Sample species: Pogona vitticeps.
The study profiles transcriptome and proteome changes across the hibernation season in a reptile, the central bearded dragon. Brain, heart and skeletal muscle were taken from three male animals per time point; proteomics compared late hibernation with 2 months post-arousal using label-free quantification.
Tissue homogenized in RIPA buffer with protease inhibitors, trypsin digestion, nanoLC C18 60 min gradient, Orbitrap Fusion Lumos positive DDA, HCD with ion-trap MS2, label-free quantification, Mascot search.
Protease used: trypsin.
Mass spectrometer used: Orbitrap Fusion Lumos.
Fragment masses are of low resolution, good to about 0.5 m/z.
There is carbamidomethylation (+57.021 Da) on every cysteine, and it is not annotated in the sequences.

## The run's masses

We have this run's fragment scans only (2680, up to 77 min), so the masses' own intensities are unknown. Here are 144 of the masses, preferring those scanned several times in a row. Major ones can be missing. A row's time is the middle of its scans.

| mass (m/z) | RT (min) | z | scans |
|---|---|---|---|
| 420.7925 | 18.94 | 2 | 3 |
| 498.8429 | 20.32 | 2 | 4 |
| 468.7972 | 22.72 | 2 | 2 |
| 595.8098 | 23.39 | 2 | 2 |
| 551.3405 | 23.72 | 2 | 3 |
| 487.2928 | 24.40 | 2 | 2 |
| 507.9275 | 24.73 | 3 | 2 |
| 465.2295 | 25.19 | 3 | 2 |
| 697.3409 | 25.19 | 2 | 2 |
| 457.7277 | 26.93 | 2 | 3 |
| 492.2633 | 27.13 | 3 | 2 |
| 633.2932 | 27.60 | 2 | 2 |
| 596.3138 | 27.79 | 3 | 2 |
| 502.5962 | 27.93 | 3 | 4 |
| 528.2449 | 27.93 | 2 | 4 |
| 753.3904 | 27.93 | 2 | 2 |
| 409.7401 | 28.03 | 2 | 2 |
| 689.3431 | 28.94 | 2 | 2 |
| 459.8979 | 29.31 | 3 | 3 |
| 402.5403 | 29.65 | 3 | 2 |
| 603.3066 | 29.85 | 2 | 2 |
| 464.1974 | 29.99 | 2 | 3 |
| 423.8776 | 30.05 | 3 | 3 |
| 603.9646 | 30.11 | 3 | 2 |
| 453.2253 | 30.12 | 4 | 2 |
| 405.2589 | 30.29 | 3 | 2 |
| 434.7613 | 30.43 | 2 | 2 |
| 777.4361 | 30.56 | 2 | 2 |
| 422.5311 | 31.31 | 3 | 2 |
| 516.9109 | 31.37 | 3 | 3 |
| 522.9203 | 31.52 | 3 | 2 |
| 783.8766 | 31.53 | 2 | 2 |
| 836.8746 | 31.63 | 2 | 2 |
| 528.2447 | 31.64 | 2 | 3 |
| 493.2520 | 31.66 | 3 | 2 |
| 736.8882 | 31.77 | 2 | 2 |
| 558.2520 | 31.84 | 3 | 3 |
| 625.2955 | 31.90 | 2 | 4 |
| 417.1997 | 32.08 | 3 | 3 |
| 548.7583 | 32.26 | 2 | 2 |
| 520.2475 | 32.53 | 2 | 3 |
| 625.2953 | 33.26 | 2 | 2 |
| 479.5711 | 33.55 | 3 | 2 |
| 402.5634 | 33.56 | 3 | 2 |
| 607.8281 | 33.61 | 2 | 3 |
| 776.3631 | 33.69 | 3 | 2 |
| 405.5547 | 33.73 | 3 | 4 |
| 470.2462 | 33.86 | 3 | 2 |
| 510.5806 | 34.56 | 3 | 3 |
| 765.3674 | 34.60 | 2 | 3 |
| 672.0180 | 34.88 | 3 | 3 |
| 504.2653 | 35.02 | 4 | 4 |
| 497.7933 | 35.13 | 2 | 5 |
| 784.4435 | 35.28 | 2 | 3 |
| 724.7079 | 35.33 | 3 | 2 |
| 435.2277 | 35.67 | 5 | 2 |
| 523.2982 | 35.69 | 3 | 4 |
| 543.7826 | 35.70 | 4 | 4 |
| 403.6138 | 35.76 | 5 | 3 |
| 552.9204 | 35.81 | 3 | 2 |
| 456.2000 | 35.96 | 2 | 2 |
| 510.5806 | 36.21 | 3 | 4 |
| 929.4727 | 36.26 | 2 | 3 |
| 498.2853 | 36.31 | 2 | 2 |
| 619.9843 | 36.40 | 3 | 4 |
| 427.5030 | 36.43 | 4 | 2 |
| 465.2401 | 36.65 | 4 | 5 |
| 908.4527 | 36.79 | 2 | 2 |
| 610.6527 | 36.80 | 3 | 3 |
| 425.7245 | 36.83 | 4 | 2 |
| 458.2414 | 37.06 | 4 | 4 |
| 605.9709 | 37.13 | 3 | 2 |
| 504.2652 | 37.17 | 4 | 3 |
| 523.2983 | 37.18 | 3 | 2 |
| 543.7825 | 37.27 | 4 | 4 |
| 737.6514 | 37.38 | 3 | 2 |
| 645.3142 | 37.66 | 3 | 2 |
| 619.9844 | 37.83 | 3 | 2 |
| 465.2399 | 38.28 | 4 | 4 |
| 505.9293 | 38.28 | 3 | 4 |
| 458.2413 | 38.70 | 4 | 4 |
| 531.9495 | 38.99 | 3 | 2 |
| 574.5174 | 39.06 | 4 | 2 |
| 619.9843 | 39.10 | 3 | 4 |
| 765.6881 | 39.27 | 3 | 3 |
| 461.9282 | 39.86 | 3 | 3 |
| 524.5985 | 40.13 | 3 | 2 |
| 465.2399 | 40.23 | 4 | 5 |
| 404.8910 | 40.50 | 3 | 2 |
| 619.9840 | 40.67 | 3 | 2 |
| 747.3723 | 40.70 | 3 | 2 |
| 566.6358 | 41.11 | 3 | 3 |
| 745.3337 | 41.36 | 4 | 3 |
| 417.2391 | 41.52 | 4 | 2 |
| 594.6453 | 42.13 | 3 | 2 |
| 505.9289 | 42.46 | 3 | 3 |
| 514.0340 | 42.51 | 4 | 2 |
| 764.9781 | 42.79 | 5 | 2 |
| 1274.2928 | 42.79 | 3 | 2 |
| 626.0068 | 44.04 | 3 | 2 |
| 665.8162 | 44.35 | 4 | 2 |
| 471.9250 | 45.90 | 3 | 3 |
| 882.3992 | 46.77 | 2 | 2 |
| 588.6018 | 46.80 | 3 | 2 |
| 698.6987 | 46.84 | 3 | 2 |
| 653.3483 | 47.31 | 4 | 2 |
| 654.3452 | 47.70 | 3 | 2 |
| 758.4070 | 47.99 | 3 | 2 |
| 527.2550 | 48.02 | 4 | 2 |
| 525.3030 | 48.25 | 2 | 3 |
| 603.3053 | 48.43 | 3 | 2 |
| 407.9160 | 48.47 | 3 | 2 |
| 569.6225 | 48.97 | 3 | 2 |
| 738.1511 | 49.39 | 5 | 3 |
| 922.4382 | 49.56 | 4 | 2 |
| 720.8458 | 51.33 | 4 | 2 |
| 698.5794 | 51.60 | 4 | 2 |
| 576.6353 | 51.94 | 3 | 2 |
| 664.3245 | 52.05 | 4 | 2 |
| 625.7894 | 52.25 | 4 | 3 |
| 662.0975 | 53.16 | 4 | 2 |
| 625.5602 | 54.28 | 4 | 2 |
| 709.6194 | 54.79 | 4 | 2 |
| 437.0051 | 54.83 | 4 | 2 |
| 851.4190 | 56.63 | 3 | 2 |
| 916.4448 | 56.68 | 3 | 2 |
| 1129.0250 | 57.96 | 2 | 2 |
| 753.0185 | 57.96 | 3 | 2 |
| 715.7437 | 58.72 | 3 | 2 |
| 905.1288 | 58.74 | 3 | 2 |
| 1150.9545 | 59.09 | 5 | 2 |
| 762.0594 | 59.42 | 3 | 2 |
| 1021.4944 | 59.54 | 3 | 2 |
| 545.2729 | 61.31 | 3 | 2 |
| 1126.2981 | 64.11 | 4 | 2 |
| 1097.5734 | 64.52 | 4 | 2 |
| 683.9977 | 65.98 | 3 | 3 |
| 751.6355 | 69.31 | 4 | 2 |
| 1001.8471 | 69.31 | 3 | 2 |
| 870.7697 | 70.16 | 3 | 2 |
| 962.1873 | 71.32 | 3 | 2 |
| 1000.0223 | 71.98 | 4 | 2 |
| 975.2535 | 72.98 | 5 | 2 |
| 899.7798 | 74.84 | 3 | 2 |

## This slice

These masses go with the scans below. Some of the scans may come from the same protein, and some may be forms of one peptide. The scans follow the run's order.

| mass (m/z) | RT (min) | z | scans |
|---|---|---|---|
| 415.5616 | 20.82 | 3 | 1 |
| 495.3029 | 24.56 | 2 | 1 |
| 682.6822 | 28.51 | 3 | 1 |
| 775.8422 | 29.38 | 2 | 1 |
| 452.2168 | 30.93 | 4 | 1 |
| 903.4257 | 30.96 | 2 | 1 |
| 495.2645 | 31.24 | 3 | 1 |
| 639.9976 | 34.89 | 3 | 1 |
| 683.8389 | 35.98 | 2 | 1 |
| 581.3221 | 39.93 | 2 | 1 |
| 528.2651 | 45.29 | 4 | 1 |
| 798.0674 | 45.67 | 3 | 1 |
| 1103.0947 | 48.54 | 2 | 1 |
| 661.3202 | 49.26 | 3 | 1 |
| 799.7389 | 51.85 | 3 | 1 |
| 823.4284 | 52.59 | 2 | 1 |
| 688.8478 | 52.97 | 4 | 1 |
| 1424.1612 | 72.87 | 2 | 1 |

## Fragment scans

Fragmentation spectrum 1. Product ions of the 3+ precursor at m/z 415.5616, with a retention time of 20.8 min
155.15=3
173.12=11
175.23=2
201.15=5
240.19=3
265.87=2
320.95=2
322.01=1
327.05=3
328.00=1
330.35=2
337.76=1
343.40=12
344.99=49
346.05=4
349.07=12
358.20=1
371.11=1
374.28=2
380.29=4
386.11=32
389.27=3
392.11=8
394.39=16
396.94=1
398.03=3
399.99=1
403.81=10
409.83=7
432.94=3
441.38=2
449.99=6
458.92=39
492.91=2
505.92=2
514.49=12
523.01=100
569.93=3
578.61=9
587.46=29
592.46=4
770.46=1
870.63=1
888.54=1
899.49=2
Peptide: TINDLSAQRAR [very low]
Protein: a variant or close relative of Myosin-4-like (LOC110075078, A0A6J0SZ37), if the peptide is right
Assigned peaks:
175.23  y1+
265.87  y4++
344.99  y6++
458.92  y8++
392.11  y7-H2O++
349.07  b7-H2O++
409.83  prec-H2O+++

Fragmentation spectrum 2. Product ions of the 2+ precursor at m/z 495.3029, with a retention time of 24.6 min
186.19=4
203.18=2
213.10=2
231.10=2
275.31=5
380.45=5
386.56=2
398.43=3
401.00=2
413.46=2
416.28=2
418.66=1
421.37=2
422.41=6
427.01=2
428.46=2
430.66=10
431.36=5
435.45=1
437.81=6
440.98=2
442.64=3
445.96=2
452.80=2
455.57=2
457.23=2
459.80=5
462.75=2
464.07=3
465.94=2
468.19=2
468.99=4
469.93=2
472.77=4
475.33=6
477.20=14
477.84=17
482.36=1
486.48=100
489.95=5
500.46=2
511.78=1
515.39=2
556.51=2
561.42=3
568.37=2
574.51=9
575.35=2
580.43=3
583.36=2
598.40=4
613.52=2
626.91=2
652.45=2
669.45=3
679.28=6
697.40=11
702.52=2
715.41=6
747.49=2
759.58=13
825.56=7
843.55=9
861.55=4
Peptide: ETGKVTVKK [high]
Protein: Myosin-4-like (LOC110075078, A0A6J0SZ37)
Assigned peaks:
275.31  y2+
475.33  y4+
574.51  y5+
702.52  y6+
759.58  y7+
380.45  y7++
430.66  y8++
416.28  b4+
515.39  b5+
715.41  b7+
843.55  b8+
598.40  b6-H2O+
697.40  b7-H2O+
825.56  b8-H2O+
486.48  prec-H2O++
575.35  y5+ isotope

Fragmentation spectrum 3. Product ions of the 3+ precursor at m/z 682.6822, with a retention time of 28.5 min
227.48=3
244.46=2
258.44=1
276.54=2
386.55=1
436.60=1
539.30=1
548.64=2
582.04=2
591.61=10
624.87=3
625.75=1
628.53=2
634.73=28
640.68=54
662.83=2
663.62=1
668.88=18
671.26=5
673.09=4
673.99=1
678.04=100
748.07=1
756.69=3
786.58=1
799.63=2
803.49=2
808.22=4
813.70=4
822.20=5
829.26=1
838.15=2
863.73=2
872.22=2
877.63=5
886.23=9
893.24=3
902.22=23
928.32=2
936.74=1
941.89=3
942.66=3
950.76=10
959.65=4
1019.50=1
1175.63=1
Peptide: SRPTSRGERSEQASIQEK [fairly high]
Protein: Myotilin isoform X1 (MYOT, A0ABM5FLE2)
Assigned peaks:
1019.50  y9+
1175.63  y10+
902.22  y16++
822.20  b15++
886.23  b16++
950.76  b17++

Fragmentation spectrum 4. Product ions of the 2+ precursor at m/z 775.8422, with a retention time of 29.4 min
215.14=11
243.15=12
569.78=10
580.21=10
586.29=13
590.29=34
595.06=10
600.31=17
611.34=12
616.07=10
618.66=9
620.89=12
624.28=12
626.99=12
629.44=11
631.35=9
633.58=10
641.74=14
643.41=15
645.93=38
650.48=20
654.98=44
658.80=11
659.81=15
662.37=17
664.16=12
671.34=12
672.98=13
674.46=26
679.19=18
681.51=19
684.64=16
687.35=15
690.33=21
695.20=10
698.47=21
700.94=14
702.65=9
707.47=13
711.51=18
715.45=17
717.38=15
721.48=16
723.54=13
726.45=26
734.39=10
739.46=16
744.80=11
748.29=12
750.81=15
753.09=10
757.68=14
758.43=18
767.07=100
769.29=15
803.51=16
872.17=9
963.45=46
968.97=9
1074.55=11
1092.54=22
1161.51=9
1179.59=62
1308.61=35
Peptide: ELESECENEQKR [high]
Protein: Myosin-4-like (LOC110075078, A0A6J0SZ37)
Assigned peaks:
674.46  y5+
803.51  y6+
963.45  y7+
1092.54  y8+
1179.59  y9+
590.29  y9++
1308.61  y10+
654.98  y10++
711.51  y11++
243.15  b2+
748.29  b6+
1074.55  y8-H2O+
645.93  y10-H2O++
215.14  a2+
767.07  prec-H2O++

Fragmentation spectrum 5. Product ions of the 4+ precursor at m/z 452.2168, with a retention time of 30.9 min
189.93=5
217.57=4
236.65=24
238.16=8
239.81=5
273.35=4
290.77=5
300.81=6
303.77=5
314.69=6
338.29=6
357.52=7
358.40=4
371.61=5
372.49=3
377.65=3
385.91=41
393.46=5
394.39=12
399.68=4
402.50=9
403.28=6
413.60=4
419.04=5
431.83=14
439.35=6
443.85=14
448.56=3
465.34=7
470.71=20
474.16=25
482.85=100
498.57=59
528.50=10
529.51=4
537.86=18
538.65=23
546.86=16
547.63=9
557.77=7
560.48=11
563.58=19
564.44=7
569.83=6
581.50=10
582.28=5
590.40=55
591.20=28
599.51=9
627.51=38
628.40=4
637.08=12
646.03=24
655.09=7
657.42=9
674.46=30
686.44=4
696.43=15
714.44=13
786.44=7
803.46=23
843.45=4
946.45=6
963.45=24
Relative to scan 4, the neutral mass is about 255.17 Da heavier. The peaks in common include that scan's y5+, y6+, y7+, y9++ and y10++. Moved by the same mass: scan 4's b2+ to 498.57 (b4+ here).
Peptide: VRELESECENEQKR [high]
Protein: Myosin-4-like (LOC110075078, A0A6J0SZ37)
Assigned peaks:
560.48  y4+
674.46  y5+
803.46  y6+
402.50  y6++
963.45  y7+
546.86  y8++
590.40  y9++
655.09  y10++
498.57  b4+
627.51  b5+
714.44  b6+
843.45  b7+
657.42  y5-NH3+
786.44  y6-NH3+
537.86  y8-H2O++
581.50  y9-H2O++
646.03  y10-H2O++
696.43  b6-H2O+
599.51  a5+
628.40  b5+ isotope

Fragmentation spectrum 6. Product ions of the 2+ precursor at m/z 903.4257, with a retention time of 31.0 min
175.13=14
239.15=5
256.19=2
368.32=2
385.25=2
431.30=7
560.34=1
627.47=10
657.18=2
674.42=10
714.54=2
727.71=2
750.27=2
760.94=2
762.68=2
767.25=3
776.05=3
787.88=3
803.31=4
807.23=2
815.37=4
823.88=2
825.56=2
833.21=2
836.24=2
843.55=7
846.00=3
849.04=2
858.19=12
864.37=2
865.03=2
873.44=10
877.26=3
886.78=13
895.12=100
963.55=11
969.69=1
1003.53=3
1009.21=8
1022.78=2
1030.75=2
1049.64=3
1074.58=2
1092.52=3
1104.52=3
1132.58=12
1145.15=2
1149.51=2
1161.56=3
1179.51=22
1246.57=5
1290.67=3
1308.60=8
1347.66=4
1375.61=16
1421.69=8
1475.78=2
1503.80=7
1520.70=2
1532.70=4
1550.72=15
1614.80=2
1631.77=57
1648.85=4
The same neutral mass as scan 5, at another charge and at about the same time. Shared peaks include scan 5's b5+, b7+, y4+, y5+, y6+ and y7+.
Peptide: VRELESECENEQKR [high]
Protein: Myosin-4-like (LOC110075078, A0A6J0SZ37)
Assigned peaks:
175.13  y1+
431.30  y3+
560.34  y4+
674.42  y5+
803.31  y6+
963.55  y7+
1092.52  y8+
1179.51  y9+
1308.60  y10+
1421.69  y11+
1550.72  y12+
776.05  y12++
256.19  b2+
385.25  b3+
627.47  b5+
843.55  b7+
1003.53  b8+
1132.58  b9+
1246.57  b10+
1375.61  b11+
1503.80  b12+
1631.77  b13+
1074.58  y8-H2O+
1161.56  y9-H2O+
1290.67  y10-H2O+
1532.70  y12-H2O+
239.15  b2-NH3+
368.32  b3-NH3+
1614.80  b13-NH3+
1104.52  a9+
1347.66  a11+

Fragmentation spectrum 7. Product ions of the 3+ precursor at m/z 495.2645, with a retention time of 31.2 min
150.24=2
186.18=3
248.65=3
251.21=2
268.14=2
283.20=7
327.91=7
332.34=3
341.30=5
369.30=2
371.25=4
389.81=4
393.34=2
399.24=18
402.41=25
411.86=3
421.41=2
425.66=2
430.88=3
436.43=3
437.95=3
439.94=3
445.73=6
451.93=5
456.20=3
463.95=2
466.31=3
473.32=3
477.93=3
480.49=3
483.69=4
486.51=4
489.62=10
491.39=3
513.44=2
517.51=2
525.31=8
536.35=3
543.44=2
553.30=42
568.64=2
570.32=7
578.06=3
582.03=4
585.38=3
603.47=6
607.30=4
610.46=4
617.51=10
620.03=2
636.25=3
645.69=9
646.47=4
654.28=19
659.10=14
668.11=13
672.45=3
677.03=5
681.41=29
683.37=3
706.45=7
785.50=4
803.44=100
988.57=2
Peptide: GRNAPGKPVREATM [high]
Protein: Dystrophin (DMD, A0ABM5FY71)
Assigned peaks:
251.21  y2+
607.30  y5+
706.45  y6+
803.44  y7+
402.41  y7++
466.31  y8++
988.57  y9+
543.44  y10++
399.24  b4+
248.65  b5++
553.30  b6+
681.41  b7+
341.30  b7++
389.81  b8++
582.03  b11++
617.51  b12++
668.11  b13++
659.10  b13-H2O++
186.18  a2+
489.62  prec-H2O+++

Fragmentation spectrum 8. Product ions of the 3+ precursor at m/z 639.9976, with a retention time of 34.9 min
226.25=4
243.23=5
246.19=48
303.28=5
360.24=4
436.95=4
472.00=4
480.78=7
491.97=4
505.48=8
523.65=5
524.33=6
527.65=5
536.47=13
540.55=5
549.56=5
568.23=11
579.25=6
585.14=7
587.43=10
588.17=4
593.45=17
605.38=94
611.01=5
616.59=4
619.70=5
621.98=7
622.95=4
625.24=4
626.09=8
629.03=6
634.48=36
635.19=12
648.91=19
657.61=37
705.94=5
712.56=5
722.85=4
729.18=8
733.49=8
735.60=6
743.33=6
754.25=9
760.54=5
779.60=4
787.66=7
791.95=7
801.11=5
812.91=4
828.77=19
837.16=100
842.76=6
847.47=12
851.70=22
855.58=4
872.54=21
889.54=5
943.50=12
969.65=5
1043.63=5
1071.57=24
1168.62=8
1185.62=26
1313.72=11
Peptide: SEKERIEAQNKPFDAR [high]
Protein: a variant or close relative of Myosin-4-like (LOC110075078, A0A6J0SZ37)
Assigned peaks:
246.19  y2+
605.38  y5+
303.28  y5++
733.49  y6+
847.47  y7+
722.85  y12++
787.66  y13++
851.70  y14++
568.23  y14+++
743.33  b6+
436.95  b7++
943.50  b8+
1071.57  b9+
536.47  b9++
1185.62  b10+
593.45  b10++
1313.72  b11+
657.61  b11++
705.94  b12++
779.60  b13++
837.16  b14++
587.43  y5-H2O+
1168.62  b10-NH3+
872.54  b7+ or b15++

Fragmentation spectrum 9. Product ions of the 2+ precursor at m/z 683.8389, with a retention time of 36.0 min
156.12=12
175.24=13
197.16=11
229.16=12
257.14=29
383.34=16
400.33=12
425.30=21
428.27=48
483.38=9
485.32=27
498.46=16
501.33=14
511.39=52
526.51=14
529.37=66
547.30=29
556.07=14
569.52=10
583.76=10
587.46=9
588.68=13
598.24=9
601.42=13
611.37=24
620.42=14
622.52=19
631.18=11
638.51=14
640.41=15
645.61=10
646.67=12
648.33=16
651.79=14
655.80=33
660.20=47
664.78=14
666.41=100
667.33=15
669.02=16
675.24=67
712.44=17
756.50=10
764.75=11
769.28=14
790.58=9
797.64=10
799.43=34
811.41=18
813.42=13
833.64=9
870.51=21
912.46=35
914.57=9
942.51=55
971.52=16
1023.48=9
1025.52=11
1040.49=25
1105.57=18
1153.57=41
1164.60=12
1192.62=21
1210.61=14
Peptide: GRLQTEAGEYSR [high]
Protein: Myosin-4-like (LOC110075078, A0A6J0SZ37)
Assigned peaks:
175.24  y1+
425.30  y3+
611.37  y5+
811.41  y7+
912.46  y8+
1040.49  y9+
1153.57  y10+
655.80  y11++
756.50  b7+
813.42  b8+
942.51  b9+
1105.57  b10+
1192.62  b11+
1023.48  y9-NH3+
197.16  b2-NH3+
1164.60  a11+
675.24  prec-H2O++

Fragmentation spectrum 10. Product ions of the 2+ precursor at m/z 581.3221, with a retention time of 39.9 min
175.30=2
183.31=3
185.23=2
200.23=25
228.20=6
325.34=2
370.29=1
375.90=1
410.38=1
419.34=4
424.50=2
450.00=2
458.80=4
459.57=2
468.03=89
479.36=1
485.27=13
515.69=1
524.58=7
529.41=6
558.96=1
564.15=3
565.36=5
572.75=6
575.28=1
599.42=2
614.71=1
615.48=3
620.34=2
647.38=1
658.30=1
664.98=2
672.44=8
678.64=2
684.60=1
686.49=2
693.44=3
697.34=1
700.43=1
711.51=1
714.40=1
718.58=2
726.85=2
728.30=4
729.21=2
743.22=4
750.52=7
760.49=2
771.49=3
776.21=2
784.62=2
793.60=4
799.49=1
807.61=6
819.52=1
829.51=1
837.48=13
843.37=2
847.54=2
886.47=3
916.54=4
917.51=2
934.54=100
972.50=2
Peptide: NLPSGKNYLR [high]
Protein: Peroxiredoxin-6 (PRDX6, A0A6J0U2T5)
Assigned peaks:
565.36  y4+
750.52  y6+
837.48  y7+
419.34  y7++
934.54  y8+
468.03  y8++
524.58  y9++
228.20  b2+
916.54  y8-H2O+
458.80  y8-H2O++
485.27  b9-H2O++
200.23  a2+

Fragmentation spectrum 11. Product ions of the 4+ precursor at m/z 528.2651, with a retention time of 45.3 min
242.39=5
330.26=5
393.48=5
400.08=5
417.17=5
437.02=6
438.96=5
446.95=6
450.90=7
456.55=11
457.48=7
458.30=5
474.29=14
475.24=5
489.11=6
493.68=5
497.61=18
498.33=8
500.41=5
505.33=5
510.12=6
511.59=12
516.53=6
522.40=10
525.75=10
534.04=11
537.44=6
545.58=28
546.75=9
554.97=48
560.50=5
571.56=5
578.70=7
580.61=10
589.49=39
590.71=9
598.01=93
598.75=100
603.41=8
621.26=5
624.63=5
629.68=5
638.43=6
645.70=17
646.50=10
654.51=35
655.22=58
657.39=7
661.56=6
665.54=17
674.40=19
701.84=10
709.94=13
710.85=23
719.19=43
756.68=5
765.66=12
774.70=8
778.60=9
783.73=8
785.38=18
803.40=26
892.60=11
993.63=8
Peptide: QSEEAEELSNTNLSKFRK [high]
Protein: Myosin-4-like (LOC110075078, A0A6J0SZ37)
Assigned peaks:
665.54  y5+
778.60  y6+
892.60  y7+
446.95  y7++
993.63  y8+
497.61  y8++
598.01  y10++
654.51  y11++
719.19  y12++
783.73  y13++
474.29  b4+
674.40  b6+
803.40  b7+
560.50  y4-H2O+
545.58  y9-H2O++
645.70  y11-H2O++
709.94  y12-H2O++
774.70  y13-H2O++
785.38  b7-H2O+
475.24  b4+ isotope

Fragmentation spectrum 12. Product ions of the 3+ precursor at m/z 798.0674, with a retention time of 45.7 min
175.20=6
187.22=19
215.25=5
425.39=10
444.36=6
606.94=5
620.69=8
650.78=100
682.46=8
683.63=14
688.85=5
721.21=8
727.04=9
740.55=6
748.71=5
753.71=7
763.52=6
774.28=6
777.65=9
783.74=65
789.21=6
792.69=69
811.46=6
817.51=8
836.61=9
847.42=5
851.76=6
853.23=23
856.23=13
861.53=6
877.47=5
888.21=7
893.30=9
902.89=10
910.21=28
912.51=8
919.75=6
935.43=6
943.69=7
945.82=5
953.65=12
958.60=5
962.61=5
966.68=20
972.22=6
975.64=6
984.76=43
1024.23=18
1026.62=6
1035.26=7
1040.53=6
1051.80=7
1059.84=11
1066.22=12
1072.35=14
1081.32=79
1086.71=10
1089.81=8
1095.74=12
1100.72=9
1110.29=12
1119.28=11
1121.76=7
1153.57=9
Relative to scan 9, this peptide measures about 1025.52 Da heavier. Recurring here: scan 9's y1+, y3+, y7+, y8+, y9+ and y10+.
Peptide: TINDLNAQRGRLQTEAGEYSR [high]
Protein: Myosin-4-like (LOC110075078, A0A6J0SZ37)
Assigned peaks:
175.20  y1+
425.39  y3+
682.46  y6+
811.46  y7+
912.51  y8+
1040.53  y9+
1153.57  y10+
861.53  y15++
650.78  y17+++
688.85  y18+++
1089.81  y19++
727.04  y19+++
215.25  b2+
444.36  b4+
1026.62  b9+
856.23  b15++
984.76  b18++
1066.22  b19++
1100.72  b20-H2O++
187.22  a2+

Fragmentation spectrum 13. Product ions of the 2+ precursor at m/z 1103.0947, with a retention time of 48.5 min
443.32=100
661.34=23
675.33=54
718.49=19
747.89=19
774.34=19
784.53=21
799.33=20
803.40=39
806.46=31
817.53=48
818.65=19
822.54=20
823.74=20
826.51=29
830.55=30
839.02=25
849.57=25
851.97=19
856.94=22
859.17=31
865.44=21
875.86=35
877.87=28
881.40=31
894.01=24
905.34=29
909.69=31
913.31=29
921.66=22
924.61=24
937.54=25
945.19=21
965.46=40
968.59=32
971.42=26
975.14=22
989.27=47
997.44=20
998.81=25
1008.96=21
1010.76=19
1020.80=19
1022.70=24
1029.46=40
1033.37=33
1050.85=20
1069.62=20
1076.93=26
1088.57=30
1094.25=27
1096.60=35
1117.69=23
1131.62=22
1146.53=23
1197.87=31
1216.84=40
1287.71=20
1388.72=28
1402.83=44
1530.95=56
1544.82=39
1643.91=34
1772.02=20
Peptide: unassigned

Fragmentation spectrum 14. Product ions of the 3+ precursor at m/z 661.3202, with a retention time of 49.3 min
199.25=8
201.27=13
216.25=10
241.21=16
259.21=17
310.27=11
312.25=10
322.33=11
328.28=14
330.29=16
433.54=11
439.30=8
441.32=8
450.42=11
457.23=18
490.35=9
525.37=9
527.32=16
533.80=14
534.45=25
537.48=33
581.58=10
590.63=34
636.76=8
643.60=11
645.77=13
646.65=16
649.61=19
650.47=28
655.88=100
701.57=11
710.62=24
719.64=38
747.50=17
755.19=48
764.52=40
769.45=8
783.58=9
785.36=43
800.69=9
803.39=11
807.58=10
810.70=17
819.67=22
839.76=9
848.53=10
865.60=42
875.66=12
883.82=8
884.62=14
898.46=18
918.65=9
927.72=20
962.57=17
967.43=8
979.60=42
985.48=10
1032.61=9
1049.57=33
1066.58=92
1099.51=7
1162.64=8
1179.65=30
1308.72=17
Against scan 11, this peptide measures about 128.09 Da lighter. The peaks in common include that scan's b7+. Shifted by that mass, divided by the ion's charge: that scan's y5+ to 537.48 (y4+ here), y6+ to 650.47 (y5+ here), y7+ to 764.52 (y6+ here), y8+ to 865.60 (y7+ here), y8++ to 433.54 (y7++ here).
Peptide: QSEEAEELSNTNLSKFR [high]
Protein: Myosin-4-like (LOC110075078, A0A6J0SZ37)
Assigned peaks:
322.33  y2+
450.42  y3+
537.48  y4+
650.47  y5+
764.52  y6+
865.60  y7+
433.54  y7++
979.60  y8+
490.35  y8++
1066.58  y9+
533.80  y9++
1179.65  y10+
590.63  y10++
1308.72  y11+
719.64  y12++
755.19  y13++
819.67  y14++
883.82  y15++
927.72  y16++
216.25  b2+
803.39  b7+
747.50  y6-NH3+
848.53  y7-NH3+
962.57  y8-NH3+
1049.57  y9-NH3+
1162.64  y10-NH3+
581.58  y10-H2O++
710.62  y12-H2O++
918.65  y16-H2O++
457.23  b4-NH3+
527.32  b5-H2O+
785.36  b7-H2O+
898.46  b8-H2O+
985.48  b9-H2O+
1099.51  b10-H2O+

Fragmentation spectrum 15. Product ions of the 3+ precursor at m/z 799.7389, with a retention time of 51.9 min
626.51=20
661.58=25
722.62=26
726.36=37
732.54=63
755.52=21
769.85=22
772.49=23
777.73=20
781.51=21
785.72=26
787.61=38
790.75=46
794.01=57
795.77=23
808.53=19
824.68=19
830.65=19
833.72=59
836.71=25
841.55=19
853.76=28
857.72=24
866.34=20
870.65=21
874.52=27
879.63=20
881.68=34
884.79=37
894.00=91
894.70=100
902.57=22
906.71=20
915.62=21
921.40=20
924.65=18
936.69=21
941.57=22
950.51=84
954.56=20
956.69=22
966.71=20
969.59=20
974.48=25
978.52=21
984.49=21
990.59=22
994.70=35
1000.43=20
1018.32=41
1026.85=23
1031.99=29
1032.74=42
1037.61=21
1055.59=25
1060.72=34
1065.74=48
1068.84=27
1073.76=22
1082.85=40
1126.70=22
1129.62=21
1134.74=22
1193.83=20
Peptide: AREIFDSRGNPTVEVDLYTSK [fairly high]
Protein: phosphopyruvate hydratase (LOC110073260, A0A6J0SSP7)
Assigned peaks:
726.36  y6+
954.56  y8+
626.51  y11++
833.72  y15++
732.54  b6+
1032.74  b9+
722.62  b13++
836.71  b15++
894.00  b16++
950.51  b17++
1082.85  b19++
794.01  prec-H2O+++

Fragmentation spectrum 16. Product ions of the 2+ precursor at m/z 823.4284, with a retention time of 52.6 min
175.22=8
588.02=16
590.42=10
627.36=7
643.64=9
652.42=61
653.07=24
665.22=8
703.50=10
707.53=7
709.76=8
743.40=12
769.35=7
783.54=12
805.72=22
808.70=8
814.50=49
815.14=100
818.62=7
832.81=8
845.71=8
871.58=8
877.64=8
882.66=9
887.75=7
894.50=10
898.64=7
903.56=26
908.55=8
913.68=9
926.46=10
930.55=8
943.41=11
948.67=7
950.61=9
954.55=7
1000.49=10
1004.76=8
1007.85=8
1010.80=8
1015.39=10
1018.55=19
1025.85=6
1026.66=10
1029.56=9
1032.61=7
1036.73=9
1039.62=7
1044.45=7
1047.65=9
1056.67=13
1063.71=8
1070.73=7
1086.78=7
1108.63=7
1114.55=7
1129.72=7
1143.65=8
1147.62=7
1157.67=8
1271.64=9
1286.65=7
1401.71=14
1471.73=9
Peptide: QVDERDSLISQLSR [high]
Protein: a variant or close relative of Myosin-4-like (LOC110075078, A0A6J0SZ37)
Assigned peaks:
175.22  y1+
590.42  y5+
703.50  y6+
903.56  y8+
1018.55  y9+
588.02  y10++
652.42  y11++
743.40  b6+
943.41  b8+
1056.67  b9+
1143.65  b10+
1271.64  b11+
1471.73  b13+
1000.49  y9-H2O+
1157.67  y10-NH3+
1286.65  y11-NH3+
1401.71  y12-NH3+
926.46  b8-NH3+
1039.62  b9-NH3+
814.50  prec-H2O++

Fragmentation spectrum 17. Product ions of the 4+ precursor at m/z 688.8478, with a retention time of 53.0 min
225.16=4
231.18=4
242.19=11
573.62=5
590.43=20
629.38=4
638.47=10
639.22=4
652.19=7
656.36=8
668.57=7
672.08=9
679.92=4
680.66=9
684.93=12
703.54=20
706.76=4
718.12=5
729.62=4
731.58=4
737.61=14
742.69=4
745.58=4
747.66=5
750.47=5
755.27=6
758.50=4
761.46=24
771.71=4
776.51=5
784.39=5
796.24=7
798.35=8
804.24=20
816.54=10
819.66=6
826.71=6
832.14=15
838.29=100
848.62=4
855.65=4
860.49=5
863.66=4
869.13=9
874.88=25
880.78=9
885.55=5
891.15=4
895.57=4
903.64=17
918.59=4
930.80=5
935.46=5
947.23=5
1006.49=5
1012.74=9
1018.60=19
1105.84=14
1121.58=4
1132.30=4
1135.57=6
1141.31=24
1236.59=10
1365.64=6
Peptide: LQTEAGEYSRQVDEKDSLISQLSR [high]
Protein: Myosin-4-like (LOC110075078, A0A6J0SZ37)
Assigned peaks:
590.43  y5+
703.54  y6+
816.54  y7+
903.64  y8+
1018.60  y9+
638.47  y11++
745.58  y13++
1012.74  y17++
1105.84  y19++
737.61  y19+++
1141.31  y20++
761.46  y20+++
880.78  y23+++
242.19  b2+
1135.57  b10+
885.55  y8-H2O+
225.16  b2-NH3+
804.24  b14++ or y21+++
832.14  y22-H2O+++ or y22-NH3+++

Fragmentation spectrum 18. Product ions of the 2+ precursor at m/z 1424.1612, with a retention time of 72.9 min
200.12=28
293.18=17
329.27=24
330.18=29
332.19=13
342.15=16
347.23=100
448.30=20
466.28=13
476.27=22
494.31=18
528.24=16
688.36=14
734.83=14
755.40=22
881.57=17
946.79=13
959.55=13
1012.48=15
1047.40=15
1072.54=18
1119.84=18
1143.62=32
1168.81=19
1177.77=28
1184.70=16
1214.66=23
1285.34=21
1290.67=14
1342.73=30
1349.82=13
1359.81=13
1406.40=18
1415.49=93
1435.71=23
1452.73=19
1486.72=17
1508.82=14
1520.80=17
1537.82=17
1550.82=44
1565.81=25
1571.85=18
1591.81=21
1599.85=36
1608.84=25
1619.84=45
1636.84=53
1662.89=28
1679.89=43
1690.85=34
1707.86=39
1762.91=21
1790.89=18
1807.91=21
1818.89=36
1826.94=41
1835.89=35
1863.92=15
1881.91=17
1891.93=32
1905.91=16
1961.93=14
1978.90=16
Peptide: QAFFPDEGEFQRLAAQSGLYESDEL [high]
Protein: Myotilin isoform X1 (MYOT, A0ABM5FLE2)
Assigned peaks:
755.40  y6+
1012.48  y9+
1679.89  y15+
1826.94  y16+
1177.77  y21++
200.12  b2+
347.23  b3+
494.31  b4+
1452.73  b12+
1565.81  b13+
1636.84  b14+
1707.86  b15+
1835.89  b16+
1662.89  y15-NH3+
329.27  b3-H2O+
330.18  b3-NH3+
476.27  b4-H2O+
688.36  b6-H2O+
1435.71  b12-NH3+
1619.84  b14-NH3+
1690.85  b15-NH3+
1818.89  b16-NH3+
1905.91  b17-NH3+
1961.93  b18-H2O+
466.28  a4+
1537.82  a13+
1608.84  a14+
1807.91  a16+
1415.49  prec-H2O++

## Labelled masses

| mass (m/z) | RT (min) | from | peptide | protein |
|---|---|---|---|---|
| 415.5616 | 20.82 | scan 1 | TINDLSAQRAR (only a guess) | a variant or close relative of Myosin-4-like (A0A6J0SZ37), if the peptide is right |
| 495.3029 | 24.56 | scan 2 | ETGKVTVKK | Myosin-4-like (A0A6J0SZ37) |
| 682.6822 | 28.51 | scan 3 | SRPTSRGERSEQASIQEK | MYOT |
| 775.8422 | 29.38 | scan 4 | ELESECENEQKR | Myosin-4-like (A0A6J0SZ37) |
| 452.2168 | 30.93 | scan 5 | VRELESECENEQKR | Myosin-4-like (A0A6J0SZ37) |
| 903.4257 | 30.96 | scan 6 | VRELESECENEQKR | Myosin-4-like (A0A6J0SZ37) |
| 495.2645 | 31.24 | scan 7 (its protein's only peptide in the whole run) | GRNAPGKPVREATM | DMD (rests on one peptide) |
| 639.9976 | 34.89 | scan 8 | SEKERIEAQNKPFDAR | a variant or close relative of Myosin-4-like (A0A6J0SZ37) |
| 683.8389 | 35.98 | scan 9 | GRLQTEAGEYSR | Myosin-4-like (A0A6J0SZ37) |
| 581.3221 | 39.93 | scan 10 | NLPSGKNYLR | PRDX6 |
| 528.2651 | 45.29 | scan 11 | QSEEAEELSNTNLSKFRK | Myosin-4-like (A0A6J0SZ37) |
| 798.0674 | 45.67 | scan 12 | TINDLNAQRGRLQTEAGEYSR | Myosin-4-like (A0A6J0SZ37) |
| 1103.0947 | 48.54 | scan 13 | unassigned | - |
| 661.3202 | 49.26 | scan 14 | QSEEAEELSNTNLSKFR | Myosin-4-like (A0A6J0SZ37) |
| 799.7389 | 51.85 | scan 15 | AREIFDSRGNPTVEVDLYTSK | phosphopyruvate hydratase (A0A6J0SSP7) |
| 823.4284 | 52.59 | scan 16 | QVDERDSLISQLSR | a variant or close relative of Myosin-4-like (A0A6J0SZ37) |
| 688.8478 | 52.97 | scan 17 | LQTEAGEYSRQVDEKDSLISQLSR | Myosin-4-like (A0A6J0SZ37) |
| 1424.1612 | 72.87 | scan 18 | QAFFPDEGEFQRLAAQSGLYESDEL | MYOT |

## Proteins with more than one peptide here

- Scans 2, 4, 5, 6, 8, 9, 11, 12, 14, 16 and 17: 10 peptides of Myosin-4-like (LOC110075078, A0A6J0SZ37) or of its close relatives. Scan 1 may belong here too.
- Scans 3 and 18: 2 peptides of Myotilin isoform X1 (MYOT, A0ABM5FLE2). These scans cover residues 368-385 and 614-638 of its 638 residues.